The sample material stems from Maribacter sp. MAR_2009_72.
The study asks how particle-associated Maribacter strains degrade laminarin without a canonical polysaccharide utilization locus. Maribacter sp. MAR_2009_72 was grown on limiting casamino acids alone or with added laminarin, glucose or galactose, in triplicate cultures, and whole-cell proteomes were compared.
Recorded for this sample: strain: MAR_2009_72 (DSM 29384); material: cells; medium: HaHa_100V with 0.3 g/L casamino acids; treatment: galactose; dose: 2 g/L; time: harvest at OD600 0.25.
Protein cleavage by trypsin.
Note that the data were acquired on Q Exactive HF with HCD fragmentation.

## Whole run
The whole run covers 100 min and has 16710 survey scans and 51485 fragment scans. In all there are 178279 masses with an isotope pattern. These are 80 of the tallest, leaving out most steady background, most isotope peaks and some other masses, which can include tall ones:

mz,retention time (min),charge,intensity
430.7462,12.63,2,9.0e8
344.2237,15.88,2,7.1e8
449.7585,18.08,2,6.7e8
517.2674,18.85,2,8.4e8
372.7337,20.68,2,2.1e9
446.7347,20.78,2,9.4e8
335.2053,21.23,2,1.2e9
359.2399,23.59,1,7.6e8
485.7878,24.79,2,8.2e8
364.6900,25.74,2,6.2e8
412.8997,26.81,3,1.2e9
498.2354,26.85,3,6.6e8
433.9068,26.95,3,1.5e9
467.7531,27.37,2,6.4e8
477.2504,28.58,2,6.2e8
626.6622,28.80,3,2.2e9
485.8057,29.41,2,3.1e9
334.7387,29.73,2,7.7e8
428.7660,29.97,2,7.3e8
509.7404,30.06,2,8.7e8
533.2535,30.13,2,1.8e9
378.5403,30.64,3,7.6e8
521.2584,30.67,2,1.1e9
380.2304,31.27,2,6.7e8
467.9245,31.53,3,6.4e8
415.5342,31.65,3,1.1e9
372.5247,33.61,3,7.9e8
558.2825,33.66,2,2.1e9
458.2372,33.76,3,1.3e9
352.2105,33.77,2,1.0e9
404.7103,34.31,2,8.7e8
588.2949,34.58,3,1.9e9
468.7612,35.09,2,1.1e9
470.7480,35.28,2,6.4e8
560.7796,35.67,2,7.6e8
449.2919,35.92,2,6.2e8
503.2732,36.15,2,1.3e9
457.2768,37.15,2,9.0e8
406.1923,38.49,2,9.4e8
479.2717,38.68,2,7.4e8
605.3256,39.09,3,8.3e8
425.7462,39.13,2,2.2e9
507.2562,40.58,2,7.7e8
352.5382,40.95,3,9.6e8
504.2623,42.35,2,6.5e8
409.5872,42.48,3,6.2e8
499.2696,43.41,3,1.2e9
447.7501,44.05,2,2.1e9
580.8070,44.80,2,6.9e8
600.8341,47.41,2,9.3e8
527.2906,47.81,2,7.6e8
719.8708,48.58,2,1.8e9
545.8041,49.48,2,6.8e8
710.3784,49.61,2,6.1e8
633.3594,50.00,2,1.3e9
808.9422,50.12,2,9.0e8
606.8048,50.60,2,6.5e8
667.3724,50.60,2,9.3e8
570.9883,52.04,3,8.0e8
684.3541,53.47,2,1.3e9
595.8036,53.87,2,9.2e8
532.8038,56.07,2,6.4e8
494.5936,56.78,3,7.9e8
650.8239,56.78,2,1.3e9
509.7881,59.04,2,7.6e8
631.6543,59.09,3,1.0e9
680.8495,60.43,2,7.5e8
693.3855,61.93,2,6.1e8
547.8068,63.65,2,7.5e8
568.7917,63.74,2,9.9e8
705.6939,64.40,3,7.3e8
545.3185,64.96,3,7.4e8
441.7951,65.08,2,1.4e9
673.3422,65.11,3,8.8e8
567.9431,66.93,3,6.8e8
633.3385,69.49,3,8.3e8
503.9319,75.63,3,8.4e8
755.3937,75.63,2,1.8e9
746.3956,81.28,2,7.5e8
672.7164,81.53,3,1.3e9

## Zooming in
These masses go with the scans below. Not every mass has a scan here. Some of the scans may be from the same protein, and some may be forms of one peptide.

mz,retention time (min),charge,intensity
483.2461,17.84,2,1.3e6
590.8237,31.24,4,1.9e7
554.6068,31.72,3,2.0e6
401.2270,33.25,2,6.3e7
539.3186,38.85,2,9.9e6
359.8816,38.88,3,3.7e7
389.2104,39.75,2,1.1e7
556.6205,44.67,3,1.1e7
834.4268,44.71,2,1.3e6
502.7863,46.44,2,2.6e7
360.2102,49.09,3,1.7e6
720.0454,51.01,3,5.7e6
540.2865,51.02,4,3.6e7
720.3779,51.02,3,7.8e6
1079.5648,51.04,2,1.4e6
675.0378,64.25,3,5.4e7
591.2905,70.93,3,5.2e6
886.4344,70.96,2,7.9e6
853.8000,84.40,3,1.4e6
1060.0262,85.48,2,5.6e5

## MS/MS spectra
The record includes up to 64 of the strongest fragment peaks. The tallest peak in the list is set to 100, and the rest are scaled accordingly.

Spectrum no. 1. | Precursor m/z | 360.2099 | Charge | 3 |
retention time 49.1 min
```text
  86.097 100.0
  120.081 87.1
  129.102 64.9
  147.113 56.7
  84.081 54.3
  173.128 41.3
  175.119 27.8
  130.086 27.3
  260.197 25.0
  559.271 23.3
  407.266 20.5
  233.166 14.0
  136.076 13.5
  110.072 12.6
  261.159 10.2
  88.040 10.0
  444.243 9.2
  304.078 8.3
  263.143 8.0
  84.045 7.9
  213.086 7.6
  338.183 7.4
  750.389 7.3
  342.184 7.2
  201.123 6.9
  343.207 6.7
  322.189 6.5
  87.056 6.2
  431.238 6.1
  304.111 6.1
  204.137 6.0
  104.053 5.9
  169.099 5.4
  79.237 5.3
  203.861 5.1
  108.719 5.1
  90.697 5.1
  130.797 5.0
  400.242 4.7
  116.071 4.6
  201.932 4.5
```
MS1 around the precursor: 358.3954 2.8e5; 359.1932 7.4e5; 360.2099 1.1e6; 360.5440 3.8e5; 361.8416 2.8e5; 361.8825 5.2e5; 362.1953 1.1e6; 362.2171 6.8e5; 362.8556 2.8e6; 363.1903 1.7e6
Peak identities:
147.11 → y1 +K
260.20 → y2 +L
407.27 → y3 +F
204.14 → y3^2+
750.39 → y6 +N(deam)DL
201.12 → b2 +SL
444.24 → b4 +KN(deam)
559.27 → b5 +D
129.10 → y1-H2O
130.09 → y1-NH3
431.24 → y7-NH3^2+
173.13 → a2
233.17 → internal-LF-CO
261.16 → internal-LF
84.08 → immonium K-NH3
86.10 → immonium L/I
88.04 → immonium D
120.08 → immonium F
Best match: SLKN(deam)DLFLK
Confidence in the match: very high
Source protein: Uroporphyrinogen decarboxylase (hemE, A0ABY0UWD2, Maribacter dokdonensis)

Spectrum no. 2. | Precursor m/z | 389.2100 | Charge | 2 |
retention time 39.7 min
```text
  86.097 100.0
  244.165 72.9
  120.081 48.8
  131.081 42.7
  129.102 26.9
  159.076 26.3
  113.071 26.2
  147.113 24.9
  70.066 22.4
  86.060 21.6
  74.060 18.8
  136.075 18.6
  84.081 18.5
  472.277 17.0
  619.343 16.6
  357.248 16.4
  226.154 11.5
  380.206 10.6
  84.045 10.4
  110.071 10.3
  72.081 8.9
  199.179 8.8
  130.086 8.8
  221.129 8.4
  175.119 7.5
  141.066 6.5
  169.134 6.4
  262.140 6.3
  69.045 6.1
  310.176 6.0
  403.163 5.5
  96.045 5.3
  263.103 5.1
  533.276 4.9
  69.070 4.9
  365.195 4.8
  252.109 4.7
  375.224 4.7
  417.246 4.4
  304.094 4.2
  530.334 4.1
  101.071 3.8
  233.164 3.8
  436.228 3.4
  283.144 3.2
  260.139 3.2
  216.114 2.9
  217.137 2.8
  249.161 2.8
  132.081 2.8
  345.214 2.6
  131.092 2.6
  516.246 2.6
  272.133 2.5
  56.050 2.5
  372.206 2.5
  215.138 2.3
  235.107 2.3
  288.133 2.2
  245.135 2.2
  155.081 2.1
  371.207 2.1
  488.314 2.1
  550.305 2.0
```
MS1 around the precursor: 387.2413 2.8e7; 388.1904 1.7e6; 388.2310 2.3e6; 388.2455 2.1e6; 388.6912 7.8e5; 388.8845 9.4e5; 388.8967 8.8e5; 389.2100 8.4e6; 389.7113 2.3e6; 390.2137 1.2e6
Peak identities:
147.11 → y1 +K
244.17 → y2 +P
357.25 → y3 +L
472.28 → y4 +D
619.34 → y5 +F
310.18 → y5^2+
159.08 → b2 +GT
129.10 → y1-H2O
130.09 → y1-NH3
226.15 → y2-H2O
141.07 → b2-H2O
288.13 → b3-H2O
403.16 → b4-H2O
516.25 → b5-H2O
131.08 → a2
380.21 → precursor-H2O^2+
235.11 → internal-FD-CO
263.10 → internal-FD
70.07 → immonium P
74.06 → immonium T
84.08 → immonium K-NH3
86.10 → immonium L/I
120.08 → immonium F
Best match: GTFDLPK
Confidence in the match: high
Source protein: Glycogen recognition site of AMP-activated protein kinase (SAMN05192540_0433, A0A1H4JKI1, Maribacter dokdonensis)

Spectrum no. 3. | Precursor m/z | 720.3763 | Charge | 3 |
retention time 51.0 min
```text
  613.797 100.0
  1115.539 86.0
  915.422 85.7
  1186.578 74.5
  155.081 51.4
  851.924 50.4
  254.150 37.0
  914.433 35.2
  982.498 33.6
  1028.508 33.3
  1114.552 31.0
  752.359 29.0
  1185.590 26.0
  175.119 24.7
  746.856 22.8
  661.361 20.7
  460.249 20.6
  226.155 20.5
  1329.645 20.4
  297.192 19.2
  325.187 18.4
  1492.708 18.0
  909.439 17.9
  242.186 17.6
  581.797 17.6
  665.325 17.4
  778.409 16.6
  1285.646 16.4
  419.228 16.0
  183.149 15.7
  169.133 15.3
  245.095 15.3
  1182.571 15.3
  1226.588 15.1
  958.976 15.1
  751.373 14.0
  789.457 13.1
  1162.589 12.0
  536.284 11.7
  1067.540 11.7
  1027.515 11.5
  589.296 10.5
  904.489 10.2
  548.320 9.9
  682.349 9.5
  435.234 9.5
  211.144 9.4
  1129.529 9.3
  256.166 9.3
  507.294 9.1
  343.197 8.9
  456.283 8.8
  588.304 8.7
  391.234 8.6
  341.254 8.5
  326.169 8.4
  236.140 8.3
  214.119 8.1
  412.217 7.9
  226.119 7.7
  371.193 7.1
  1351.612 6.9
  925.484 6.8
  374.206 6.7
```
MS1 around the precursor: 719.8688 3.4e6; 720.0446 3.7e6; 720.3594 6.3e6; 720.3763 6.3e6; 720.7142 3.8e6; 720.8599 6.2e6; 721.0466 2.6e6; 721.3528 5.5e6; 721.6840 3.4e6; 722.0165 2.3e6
Peak identities:
175.12 → y1 +R
661.36 → y6
789.46 → y7 +K
904.49 → y8 +D
1067.54 → y9 +Y
1182.57 → y10 +D
1329.65 → y11 +F
665.33 → y11^2+
1492.71 → y12 +Y
746.86 → y12^2+
851.92 → y14^2+ +PI
909.44 → y15^2+ +D
958.98 → y16^2+ +V
682.35 → y17^3+ +K
242.19 → b2 +IK
341.25 → b3 +V
456.28 → b4 +D
326.17 → internal-DPI
343.20 → internal-KVD
374.21 → internal-PIY
Best match: IKVDPIYFDYDKSNITAR via the M+1 peak
Confidence in the match: very high

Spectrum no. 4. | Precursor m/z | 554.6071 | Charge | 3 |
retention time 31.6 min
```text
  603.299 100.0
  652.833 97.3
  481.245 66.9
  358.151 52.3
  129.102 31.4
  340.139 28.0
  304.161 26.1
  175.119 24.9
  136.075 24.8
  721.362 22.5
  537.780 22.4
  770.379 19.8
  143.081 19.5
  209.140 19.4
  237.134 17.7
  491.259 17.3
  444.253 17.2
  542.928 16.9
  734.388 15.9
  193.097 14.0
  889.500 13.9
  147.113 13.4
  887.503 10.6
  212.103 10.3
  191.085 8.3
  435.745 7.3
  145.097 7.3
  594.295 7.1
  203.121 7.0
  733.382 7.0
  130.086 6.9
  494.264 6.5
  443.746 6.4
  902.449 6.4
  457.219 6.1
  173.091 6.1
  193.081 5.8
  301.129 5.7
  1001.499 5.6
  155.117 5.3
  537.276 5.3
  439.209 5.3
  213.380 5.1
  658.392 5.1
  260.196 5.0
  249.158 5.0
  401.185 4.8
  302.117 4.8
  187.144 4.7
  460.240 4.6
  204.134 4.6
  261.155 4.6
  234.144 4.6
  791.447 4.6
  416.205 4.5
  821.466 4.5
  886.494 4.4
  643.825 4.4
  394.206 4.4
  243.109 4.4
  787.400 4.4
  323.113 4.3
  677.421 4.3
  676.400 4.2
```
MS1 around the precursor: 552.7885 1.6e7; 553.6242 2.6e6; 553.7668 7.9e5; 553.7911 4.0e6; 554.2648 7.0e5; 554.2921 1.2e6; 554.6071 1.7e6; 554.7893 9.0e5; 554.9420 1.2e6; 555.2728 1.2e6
Peak identities:
175.12 → y1 +R
304.16 → y2 +E
787.40 → y6
394.21 → y6^2+
494.26 → y8^2+ +TV
537.78 → y9^2+ +S
603.30 → y10^2+ +M
652.83 → y11^2+ +V
721.36 → y12^2+ +H
481.25 → y12^3+
358.15 → b3 +GYH
457.22 → b4 +V
770.38 → y6-NH3
594.30 → y10-H2O^2+
643.83 → y11-H2O^2+
340.14 → b3-H2O
439.21 → b4-H2O
193.10 → a2
209.14 → internal-HV-CO
237.13 → internal-HV
301.13 → internal-YH
136.08 → immonium Y
Best match: GYHVMSTVPTREER
Confidence in the match: very high

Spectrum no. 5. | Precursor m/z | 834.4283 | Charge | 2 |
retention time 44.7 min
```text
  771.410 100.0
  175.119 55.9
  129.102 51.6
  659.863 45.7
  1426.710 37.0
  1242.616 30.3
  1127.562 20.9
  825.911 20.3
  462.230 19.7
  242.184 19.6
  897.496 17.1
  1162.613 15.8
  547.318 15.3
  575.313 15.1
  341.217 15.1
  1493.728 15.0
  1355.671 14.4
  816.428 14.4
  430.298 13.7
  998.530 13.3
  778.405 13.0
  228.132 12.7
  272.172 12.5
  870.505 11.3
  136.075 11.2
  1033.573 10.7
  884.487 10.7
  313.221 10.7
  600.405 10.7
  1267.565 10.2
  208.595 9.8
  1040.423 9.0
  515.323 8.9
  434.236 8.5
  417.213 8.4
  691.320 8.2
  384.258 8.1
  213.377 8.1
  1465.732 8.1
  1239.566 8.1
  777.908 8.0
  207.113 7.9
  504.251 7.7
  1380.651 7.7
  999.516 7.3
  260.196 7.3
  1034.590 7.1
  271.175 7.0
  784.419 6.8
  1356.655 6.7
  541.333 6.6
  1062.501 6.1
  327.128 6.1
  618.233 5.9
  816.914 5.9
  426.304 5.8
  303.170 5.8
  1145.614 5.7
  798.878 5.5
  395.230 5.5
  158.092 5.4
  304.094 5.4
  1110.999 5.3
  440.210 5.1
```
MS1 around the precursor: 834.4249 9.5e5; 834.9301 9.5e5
Peak identities:
175.12 → y1 +R
515.32 → y4 +NIL
870.51 → y7 +QNI
1033.57 → y8 +Y
1162.61 → y9 +E
659.86 → y10^2+ +R
1040.42 → b8
1267.57 → b10 +IN
1380.65 → b11 +I
1493.73 → b12 +L
158.09 → y1-NH3
271.18 → y2-NH3
384.26 → y3-NH3
207.11 → a2
1239.57 → a10
1465.73 → a12
825.91 → precursor-NH3^2+
341.22 → internal-INI
136.08 → immonium Y
Best match: AYDREYQNINILR
Confidence in the match: very high

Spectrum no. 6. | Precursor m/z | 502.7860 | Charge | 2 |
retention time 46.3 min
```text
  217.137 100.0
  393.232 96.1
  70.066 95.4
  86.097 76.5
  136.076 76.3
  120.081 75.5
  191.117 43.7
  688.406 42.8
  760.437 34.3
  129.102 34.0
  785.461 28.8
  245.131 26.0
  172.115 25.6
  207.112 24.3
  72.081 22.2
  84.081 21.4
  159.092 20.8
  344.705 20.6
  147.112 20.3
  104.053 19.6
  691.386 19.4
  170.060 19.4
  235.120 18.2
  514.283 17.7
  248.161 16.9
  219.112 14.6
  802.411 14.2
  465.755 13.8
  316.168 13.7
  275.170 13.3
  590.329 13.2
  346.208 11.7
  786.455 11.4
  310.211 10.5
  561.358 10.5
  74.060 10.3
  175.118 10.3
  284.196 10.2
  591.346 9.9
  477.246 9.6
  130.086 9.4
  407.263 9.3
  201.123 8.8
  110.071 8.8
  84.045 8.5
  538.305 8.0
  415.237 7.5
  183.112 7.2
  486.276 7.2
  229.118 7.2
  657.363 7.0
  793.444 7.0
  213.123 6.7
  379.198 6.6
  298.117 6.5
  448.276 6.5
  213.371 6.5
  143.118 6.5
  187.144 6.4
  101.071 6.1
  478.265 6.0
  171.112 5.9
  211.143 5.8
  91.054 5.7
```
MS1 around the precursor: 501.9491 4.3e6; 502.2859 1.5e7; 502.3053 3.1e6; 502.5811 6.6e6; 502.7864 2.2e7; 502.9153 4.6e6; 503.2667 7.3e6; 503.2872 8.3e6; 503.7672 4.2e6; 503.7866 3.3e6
Peak identities:
147.11 → y1 +K
275.17 → y3 +AG
346.21 → y4 +A
477.25 → y5 +M
590.33 → y6 +I
760.44 → y8 +AV
245.13 → b2 +MI
316.17 → b3 +A
415.24 → b4 +V
129.10 → y1-H2O
130.09 → y1-NH3
217.14 → a2
284.20 → internal-IAV
72.08 → immonium V
84.08 → immonium K-NH3
86.10 → immonium L/I
104.05 → immonium M
Best match: MIAVIMAAGK
Confidence in the match: very high

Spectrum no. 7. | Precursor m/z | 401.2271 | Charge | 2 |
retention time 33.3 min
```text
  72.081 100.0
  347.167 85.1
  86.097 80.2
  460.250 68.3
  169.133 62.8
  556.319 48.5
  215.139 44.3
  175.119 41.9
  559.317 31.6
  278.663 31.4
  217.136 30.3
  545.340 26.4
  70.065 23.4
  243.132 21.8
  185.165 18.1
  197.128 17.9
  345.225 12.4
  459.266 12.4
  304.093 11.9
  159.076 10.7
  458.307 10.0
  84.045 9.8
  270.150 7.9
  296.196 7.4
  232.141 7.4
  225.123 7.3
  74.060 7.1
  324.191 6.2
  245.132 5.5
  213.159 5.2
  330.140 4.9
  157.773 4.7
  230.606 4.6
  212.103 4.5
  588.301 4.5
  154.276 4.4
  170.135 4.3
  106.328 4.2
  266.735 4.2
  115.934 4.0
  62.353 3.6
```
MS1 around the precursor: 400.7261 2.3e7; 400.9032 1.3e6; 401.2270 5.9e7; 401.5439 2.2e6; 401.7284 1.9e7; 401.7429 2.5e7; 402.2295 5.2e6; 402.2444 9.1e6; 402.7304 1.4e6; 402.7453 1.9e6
Peak identities:
175.12 → y1 +R
232.14 → y2 +G
345.23 → y3 +L
459.27 → y4 +N
556.32 → y5 +P
278.66 → y5^2+
245.13 → b2 +LM
270.15 → y5-NH3^2+
217.14 → a2
70.07 → immonium P
86.10 → immonium L/I
Best match: LMPNLGR via the M+1 peak
Confidence in the match: high

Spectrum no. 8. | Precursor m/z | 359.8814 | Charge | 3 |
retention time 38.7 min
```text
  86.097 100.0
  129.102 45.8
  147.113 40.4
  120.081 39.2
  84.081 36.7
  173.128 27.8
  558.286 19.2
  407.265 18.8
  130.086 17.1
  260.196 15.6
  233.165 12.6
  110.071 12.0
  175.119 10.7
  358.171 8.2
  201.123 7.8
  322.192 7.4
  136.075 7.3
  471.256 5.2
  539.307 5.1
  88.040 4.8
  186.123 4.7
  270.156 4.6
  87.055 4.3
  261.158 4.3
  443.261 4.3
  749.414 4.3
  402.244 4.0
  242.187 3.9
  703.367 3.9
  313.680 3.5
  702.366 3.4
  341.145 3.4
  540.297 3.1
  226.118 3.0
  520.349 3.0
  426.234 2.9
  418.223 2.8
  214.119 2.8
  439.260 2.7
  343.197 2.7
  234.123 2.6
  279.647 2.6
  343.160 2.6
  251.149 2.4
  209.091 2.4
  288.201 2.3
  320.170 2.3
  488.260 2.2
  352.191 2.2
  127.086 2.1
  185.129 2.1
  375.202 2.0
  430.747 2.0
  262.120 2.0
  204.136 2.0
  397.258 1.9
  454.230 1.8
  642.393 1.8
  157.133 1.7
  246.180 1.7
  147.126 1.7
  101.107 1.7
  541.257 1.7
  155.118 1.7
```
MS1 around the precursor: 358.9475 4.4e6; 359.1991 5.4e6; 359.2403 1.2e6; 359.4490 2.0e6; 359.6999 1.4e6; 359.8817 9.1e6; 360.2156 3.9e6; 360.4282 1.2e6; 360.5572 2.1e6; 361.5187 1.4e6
Relative to scan 1, this peptide measures about 0.99 Da lighter. The peaks in common include scan 1's b2, y1, y2, y3 and y3^2+. Shifted by that mass: that scan's b4 to 443.26, b5 to 558.29, y6 to 749.41.
Peak identities:
147.11 → y1 +K
260.20 → y2 +L
407.27 → y3 +F
204.14 → y3^2+
520.35 → y4 +L
749.41 → y6 +ND
439.26 → y7^2+ +K
201.12 → b2 +SL
443.26 → b4 +KN
558.29 → b5 +D
279.65 → b5^2+
129.10 → y1-H2O
130.09 → y1-NH3
242.19 → y2-H2O
430.75 → y7-NH3^2+
426.23 → b4-NH3
541.26 → b5-NH3
173.13 → a2
233.17 → internal-LF-CO
261.16 → internal-LF
343.16 → internal-NDL
358.17 → internal-KND
84.08 → immonium K-NH3
86.10 → immonium L/I
87.06 → immonium N
88.04 → immonium D
101.11 → immonium K
120.08 → immonium F
Best match: SLKNDLFLK
Confidence in the match: very high
Source protein: Uroporphyrinogen decarboxylase (hemE, A0ABY0UWD2, Maribacter dokdonensis)
Likely co-fragmented peptide: LDKNFLYHNLR, charge 4, m/z 358.95; its peaks: y1 175.12, y2 288.20, y3 402.24, b4 471.26, y4 539.31, y5 702.37

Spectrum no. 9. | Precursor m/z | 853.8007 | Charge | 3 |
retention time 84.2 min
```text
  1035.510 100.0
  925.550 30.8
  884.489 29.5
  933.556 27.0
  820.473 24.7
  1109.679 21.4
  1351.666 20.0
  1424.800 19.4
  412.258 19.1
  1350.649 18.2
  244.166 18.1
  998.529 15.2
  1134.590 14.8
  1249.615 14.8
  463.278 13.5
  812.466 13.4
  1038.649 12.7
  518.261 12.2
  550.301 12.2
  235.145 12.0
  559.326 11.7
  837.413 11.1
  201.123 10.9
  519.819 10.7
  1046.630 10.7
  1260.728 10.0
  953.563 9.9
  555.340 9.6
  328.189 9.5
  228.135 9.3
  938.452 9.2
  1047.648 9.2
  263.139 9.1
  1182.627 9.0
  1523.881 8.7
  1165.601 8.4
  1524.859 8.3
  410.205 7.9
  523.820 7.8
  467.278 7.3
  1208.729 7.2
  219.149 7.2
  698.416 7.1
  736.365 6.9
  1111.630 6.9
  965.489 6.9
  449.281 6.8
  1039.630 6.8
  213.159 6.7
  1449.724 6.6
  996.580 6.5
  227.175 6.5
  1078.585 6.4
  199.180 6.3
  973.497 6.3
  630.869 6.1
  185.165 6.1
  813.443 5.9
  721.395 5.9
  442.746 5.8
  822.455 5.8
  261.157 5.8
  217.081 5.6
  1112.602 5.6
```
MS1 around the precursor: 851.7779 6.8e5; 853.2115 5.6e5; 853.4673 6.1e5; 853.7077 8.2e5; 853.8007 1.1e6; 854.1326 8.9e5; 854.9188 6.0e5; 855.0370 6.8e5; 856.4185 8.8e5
Peak identities:
550.30 → y4
736.37 → y6 +AD
837.41 → y7 +T
938.45 → y8 +T
1035.51 → y9 +P
518.26 → y9^2+
1134.59 → y10 +V
1249.62 → y11 +D
1350.65 → y12 +T
1449.72 → y13 +V
201.12 → b2 +SL
698.42 → b6
812.47 → b8 +GG
925.55 → b9 +I
463.28 → b9^2+
1038.65 → b10 +L
519.82 → b10^2+
1109.68 → b11 +A
555.34 → b11^2+
1208.73 → b12 +V
1424.80 → b14 +TD
1523.88 → b15 +V
1078.59 → b21^2+
410.21 → y7-H2O^2+
199.18 → internal-II-CO
217.08 → internal-TD
227.18 → internal-II
228.14 → internal-IGG
Best match: SLRDIIGGILAVTDVPTTADFLDR via the M+1 peak
Confidence in the match: very high

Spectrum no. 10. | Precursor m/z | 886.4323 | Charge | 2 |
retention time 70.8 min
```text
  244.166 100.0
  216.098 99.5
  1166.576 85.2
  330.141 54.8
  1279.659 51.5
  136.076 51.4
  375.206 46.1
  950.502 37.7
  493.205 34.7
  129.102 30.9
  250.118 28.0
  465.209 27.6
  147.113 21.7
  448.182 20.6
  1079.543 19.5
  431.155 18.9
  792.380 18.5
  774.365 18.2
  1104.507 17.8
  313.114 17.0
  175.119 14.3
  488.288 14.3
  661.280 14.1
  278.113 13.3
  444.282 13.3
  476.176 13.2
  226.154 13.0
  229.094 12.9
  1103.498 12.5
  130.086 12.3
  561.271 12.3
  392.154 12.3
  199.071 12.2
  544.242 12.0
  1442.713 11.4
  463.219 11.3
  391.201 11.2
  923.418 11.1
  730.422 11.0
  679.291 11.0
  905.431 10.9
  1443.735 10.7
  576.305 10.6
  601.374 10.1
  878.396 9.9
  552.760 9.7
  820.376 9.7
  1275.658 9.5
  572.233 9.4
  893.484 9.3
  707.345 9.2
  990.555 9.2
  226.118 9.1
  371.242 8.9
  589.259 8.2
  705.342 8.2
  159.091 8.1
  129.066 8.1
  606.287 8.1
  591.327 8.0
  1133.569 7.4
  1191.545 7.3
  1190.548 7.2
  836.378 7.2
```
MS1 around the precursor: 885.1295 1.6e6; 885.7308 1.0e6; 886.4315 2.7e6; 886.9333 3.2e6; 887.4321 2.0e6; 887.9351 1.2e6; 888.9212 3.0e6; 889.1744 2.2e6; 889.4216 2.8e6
Peak identities:
147.11 → y1 +K
244.17 → y2 +P
375.21 → y3 +M
488.29 → y4 +L
601.37 → y5 +L
730.42 → y6 +E
893.48 → y7 +Y
950.50 → y8 +G
1079.54 → y9 +E
1166.58 → y10 +S
1279.66 → y11 +L
1442.71 → y12 +Y
216.10 → b2 +TN
330.14 → b3 +N
493.21 → b4 +Y
606.29 → b5 +L
129.10 → y1-H2O
130.09 → y1-NH3
226.15 → y2-H2O
199.07 → b2-NH3
313.11 → b3-NH3
476.18 → b4-NH3
589.26 → b5-NH3
465.21 → a4
229.09 → internal-NN
250.12 → internal-NY-CO
278.11 → internal-NY
392.15 → internal-NNY
463.22 → internal-GYEL
136.08 → immonium Y
Best match: TNNYLSEGYELLMPK
Confidence in the match: very high

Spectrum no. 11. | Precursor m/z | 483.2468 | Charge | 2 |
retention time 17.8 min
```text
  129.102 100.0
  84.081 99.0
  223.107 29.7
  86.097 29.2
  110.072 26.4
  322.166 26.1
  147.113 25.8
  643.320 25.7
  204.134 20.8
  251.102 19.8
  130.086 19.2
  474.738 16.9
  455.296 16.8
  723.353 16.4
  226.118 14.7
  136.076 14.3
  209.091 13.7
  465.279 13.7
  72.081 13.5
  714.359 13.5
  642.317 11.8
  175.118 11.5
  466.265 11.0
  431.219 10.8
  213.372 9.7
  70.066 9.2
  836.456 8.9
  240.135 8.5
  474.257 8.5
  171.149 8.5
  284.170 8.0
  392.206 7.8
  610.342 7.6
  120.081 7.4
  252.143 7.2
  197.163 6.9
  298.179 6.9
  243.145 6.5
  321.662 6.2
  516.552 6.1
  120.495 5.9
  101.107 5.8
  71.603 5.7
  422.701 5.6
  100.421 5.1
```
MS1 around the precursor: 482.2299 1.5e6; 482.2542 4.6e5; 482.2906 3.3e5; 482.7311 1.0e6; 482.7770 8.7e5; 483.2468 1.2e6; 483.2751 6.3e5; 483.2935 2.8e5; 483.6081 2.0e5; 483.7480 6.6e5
Peak identities: no assignments
Best match: no peptide assigned

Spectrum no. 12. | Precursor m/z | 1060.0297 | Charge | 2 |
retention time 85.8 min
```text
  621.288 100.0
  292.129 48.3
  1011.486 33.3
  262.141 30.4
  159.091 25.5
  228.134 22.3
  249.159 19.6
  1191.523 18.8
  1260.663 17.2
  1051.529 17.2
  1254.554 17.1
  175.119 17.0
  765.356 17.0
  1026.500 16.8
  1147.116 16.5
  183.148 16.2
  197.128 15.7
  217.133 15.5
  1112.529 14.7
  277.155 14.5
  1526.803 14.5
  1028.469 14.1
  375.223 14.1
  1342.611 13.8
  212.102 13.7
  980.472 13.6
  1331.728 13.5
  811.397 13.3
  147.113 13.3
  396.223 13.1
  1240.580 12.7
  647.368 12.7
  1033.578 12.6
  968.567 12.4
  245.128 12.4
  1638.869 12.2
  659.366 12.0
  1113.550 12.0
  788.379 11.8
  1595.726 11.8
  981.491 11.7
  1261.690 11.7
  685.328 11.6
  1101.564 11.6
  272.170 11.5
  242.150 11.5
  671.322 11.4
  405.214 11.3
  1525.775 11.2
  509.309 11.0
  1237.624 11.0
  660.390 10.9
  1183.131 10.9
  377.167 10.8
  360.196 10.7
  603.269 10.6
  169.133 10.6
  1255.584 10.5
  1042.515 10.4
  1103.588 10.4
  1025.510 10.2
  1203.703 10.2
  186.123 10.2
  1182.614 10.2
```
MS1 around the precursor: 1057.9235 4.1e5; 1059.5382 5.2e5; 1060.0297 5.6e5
Peak identities: no assignments
Best match: none found

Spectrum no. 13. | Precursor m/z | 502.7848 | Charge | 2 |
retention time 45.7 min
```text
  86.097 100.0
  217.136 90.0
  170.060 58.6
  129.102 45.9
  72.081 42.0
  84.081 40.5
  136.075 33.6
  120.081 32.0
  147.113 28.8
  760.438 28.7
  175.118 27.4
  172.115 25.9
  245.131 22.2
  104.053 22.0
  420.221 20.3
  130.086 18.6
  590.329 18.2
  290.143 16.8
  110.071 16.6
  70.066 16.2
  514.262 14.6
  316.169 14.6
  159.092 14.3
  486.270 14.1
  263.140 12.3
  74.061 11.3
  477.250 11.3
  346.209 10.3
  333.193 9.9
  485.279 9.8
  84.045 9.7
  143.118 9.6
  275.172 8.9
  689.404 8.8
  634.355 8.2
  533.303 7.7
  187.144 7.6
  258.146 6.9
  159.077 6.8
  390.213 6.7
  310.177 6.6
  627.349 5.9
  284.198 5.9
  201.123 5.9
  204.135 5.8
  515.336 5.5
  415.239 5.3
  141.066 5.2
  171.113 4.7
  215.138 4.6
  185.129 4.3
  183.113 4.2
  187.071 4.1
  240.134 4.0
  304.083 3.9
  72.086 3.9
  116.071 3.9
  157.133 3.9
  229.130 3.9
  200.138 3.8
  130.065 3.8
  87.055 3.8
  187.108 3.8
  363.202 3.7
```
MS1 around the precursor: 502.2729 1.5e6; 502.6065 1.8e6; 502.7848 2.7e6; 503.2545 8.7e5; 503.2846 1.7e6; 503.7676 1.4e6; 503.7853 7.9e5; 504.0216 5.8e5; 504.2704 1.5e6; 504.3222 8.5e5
The same precursor as scan 6. Shared peaks include that scan's b3, b4, y1, y3, y4, y5, y6 and y8.
Peak identities:
147.11 → y1 +K
204.14 → y2 +G
275.17 → y3 +A
346.21 → y4 +A
477.25 → y5 +M
590.33 → y6 +I
689.40 → y7 +V
760.44 → y8 +A
245.13 → b2 +MI
316.17 → b3 +A
415.24 → b4 +V
129.10 → y1-H2O
130.09 → y1-NH3
187.11 → y2-NH3
258.15 → y3-NH3
217.14 → a2
143.12 → internal-AV-CO
157.13 → internal-IA-CO
171.11 → internal-AV
185.13 → internal-IA
284.20 → internal-IAV
72.08 → immonium V
84.08 → immonium K-NH3
86.10 → immonium L/I
104.05 → immonium M
Best match: MIAVIMAAGK
Confidence in the match: very high

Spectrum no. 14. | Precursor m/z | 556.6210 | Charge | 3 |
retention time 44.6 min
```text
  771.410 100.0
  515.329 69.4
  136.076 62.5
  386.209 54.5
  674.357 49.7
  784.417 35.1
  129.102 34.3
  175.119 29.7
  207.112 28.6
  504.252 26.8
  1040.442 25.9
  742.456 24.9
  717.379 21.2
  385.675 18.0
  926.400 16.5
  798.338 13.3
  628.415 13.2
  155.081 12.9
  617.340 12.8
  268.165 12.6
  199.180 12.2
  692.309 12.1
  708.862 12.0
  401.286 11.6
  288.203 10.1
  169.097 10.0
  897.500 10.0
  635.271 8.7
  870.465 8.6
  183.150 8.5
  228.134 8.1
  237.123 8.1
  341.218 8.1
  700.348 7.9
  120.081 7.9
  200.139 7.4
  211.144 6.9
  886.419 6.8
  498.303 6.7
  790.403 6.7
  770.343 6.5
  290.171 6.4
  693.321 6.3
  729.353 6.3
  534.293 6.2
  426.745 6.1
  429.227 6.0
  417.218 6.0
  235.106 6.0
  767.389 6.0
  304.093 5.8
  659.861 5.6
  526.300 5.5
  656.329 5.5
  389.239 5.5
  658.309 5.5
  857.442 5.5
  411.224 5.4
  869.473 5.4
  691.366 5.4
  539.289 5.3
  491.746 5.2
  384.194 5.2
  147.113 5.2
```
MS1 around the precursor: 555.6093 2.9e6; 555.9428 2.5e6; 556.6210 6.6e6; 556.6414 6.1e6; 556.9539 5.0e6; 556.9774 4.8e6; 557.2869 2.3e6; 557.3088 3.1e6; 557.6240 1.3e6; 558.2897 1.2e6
Same neutral mass as scan 5, in a different charge state and at about the same time. The peaks in common include that scan's b8, y1, y4 and y10^2+.
Peak identities:
175.12 → y1 +R
288.20 → y2 +L
401.29 → y3 +I
515.33 → y4 +N
628.42 → y5 +I
742.46 → y6 +N
659.86 → y10^2+
717.38 → y11^2+ +D
235.11 → b2 +AY
635.27 → b5 +DRE
798.34 → b6 +Y
926.40 → b7 +Q
1040.44 → b8 +N
498.30 → y4-NH3
708.86 → y11-NH3^2+
790.40 → y12-NH3^2+
207.11 → a2
770.34 → a6
341.22 → internal-INI
136.08 → immonium Y
Best match: AYDREYQNINILR
Confidence in the match: very high
Likely co-fragmented peptide: IKALDENLPGLSNQR, charge 3, m/z 556.64; its peaks: y3 417.22, y4 504.25, y6 674.36, y7 771.41, b7 784.42, b8 897.50

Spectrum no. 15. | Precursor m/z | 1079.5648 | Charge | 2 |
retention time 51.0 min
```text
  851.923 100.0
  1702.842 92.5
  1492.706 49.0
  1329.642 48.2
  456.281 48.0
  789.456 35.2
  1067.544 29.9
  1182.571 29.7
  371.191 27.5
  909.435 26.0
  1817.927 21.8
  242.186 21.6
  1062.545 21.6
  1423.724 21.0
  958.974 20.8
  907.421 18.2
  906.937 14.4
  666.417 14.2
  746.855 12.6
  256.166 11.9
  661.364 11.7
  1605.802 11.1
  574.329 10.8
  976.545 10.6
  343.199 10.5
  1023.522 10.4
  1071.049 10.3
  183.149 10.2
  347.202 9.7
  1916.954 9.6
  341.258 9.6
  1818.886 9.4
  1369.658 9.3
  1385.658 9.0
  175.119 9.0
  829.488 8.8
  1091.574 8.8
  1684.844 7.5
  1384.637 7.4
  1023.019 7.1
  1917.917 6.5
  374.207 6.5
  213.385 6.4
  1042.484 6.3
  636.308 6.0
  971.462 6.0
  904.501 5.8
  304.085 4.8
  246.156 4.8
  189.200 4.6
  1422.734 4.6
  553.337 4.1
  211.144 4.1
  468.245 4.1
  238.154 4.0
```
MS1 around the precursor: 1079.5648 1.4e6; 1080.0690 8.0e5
Peak identities:
175.12 → y1 +R
246.16 → y2 +A
347.20 → y3 +T
574.33 → y5 +NI
661.36 → y6 +S
789.46 → y7 +K
1067.54 → y9 +YD
1182.57 → y10 +D
1329.64 → y11 +F
1492.71 → y12 +Y
746.86 → y12^2+
1605.80 → y13 +I
1702.84 → y14 +P
851.92 → y14^2+
909.44 → y15^2+ +D
1916.95 → y16 +V
958.97 → y16^2+
1023.02 → y17^2+ +K
242.19 → b2 +IK
341.26 → b3 +V
456.28 → b4 +D
553.34 → b5 +P
666.42 → b6 +I
829.49 → b7 +Y
976.55 → b8 +F
1091.57 → b9 +D
1369.66 → b11 +YD
1684.84 → y14-H2O
1071.05 → precursor-NH3^2+
183.15 → internal-PI-CO
211.14 → internal-PI
343.20 → internal-KVD
374.21 → internal-PIY
1023.52 → y17^2+ 13C
Best match: IKVDPIYFDYDKSNITAR
Confidence in the match: very high

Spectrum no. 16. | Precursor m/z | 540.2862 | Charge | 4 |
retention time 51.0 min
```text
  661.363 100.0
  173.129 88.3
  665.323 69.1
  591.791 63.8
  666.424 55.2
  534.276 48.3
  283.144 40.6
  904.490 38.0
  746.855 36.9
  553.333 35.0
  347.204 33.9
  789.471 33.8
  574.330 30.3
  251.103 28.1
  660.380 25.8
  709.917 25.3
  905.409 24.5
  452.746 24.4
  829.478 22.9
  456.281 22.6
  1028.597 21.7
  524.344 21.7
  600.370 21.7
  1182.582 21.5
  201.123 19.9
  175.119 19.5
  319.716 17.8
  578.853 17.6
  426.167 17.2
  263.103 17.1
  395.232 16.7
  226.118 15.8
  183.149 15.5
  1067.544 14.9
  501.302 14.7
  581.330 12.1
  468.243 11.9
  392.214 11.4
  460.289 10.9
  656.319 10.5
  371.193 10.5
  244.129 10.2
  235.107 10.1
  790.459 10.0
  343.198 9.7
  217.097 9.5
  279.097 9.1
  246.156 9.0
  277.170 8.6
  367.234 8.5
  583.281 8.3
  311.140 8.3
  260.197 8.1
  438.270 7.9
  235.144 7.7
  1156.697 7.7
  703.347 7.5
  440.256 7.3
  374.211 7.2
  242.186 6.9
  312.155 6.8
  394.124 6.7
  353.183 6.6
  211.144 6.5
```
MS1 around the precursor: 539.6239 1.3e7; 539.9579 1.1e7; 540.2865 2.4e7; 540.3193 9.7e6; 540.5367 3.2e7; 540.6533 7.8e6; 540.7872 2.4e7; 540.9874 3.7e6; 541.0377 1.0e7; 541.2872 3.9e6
Same neutral mass as scan 15, in a different charge state and at about the same time. Shared peaks include scan 15's y1, y2, y3, y5, y6, y9, y10 and y12^2+.
Peak identities:
175.12 → y1 +R
246.16 → y2 +A
347.20 → y3 +T
460.29 → y4 +I
574.33 → y5 +N
661.36 → y6 +S
395.23 → y7^2+ +K
904.49 → y8 +D
452.75 → y8^2+
1067.54 → y9 +Y
534.28 → y9^2+
1182.58 → y10 +D
591.79 → y10^2+
665.32 → y11^2+ +F
746.86 → y12^2+ +Y
242.19 → b2 +IK
456.28 → b4 +VD
553.33 → b5 +P
277.17 → b5^2+
666.42 → b6 +I
829.48 → b7 +Y
583.28 → y10-NH3^2+
656.32 → y11-H2O^2+
438.27 → b4-H2O
183.15 → internal-PI-CO
211.14 → internal-PI
235.11 → internal-FD-CO
244.13 → internal-DK
251.10 → internal-DY-CO
263.10 → internal-FD
279.10 → internal-DY
283.14 → internal-YF-CO
311.14 → internal-YF
312.16 → internal-VDP
343.20 → internal-KVD
394.12 → internal-DYD
426.17 → internal-YFD
Best match: IKVDPIYFDYDKSNITAR
Confidence in the match: very high

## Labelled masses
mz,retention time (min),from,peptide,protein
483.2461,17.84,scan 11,no label,-
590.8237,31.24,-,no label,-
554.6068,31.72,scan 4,GYHVMSTVPTREER,-
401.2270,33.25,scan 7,LMPNLGR via the M+1 peak,-
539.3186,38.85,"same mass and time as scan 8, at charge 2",SLKNDLFLK,hemE
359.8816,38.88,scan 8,SLKNDLFLK,hemE
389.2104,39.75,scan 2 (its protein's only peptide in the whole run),GTFDLPK,Glycogen recognition site of AMP-activated protein kinase (A0A1H4JKI1) (rests on one peptide)
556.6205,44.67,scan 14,AYDREYQNINILR,-
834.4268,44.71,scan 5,AYDREYQNINILR,-
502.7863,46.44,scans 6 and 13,MIAVIMAAGK,-
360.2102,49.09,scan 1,SLKN(deam)DLFLK,hemE
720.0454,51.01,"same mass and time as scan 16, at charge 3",IKVDPIYFDYDKSNITAR,-
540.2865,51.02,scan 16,IKVDPIYFDYDKSNITAR,-
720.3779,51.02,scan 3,IKVDPIYFDYDKSNITAR via the M+1 peak,-
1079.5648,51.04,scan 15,IKVDPIYFDYDKSNITAR,-
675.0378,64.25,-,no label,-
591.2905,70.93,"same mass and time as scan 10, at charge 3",TNNYLSEGYELLMPK,-
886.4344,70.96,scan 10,TNNYLSEGYELLMPK,-
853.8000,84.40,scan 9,SLRDIIGGILAVTDVPTTADFLDR via the M+1 peak,-
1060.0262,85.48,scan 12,no label,-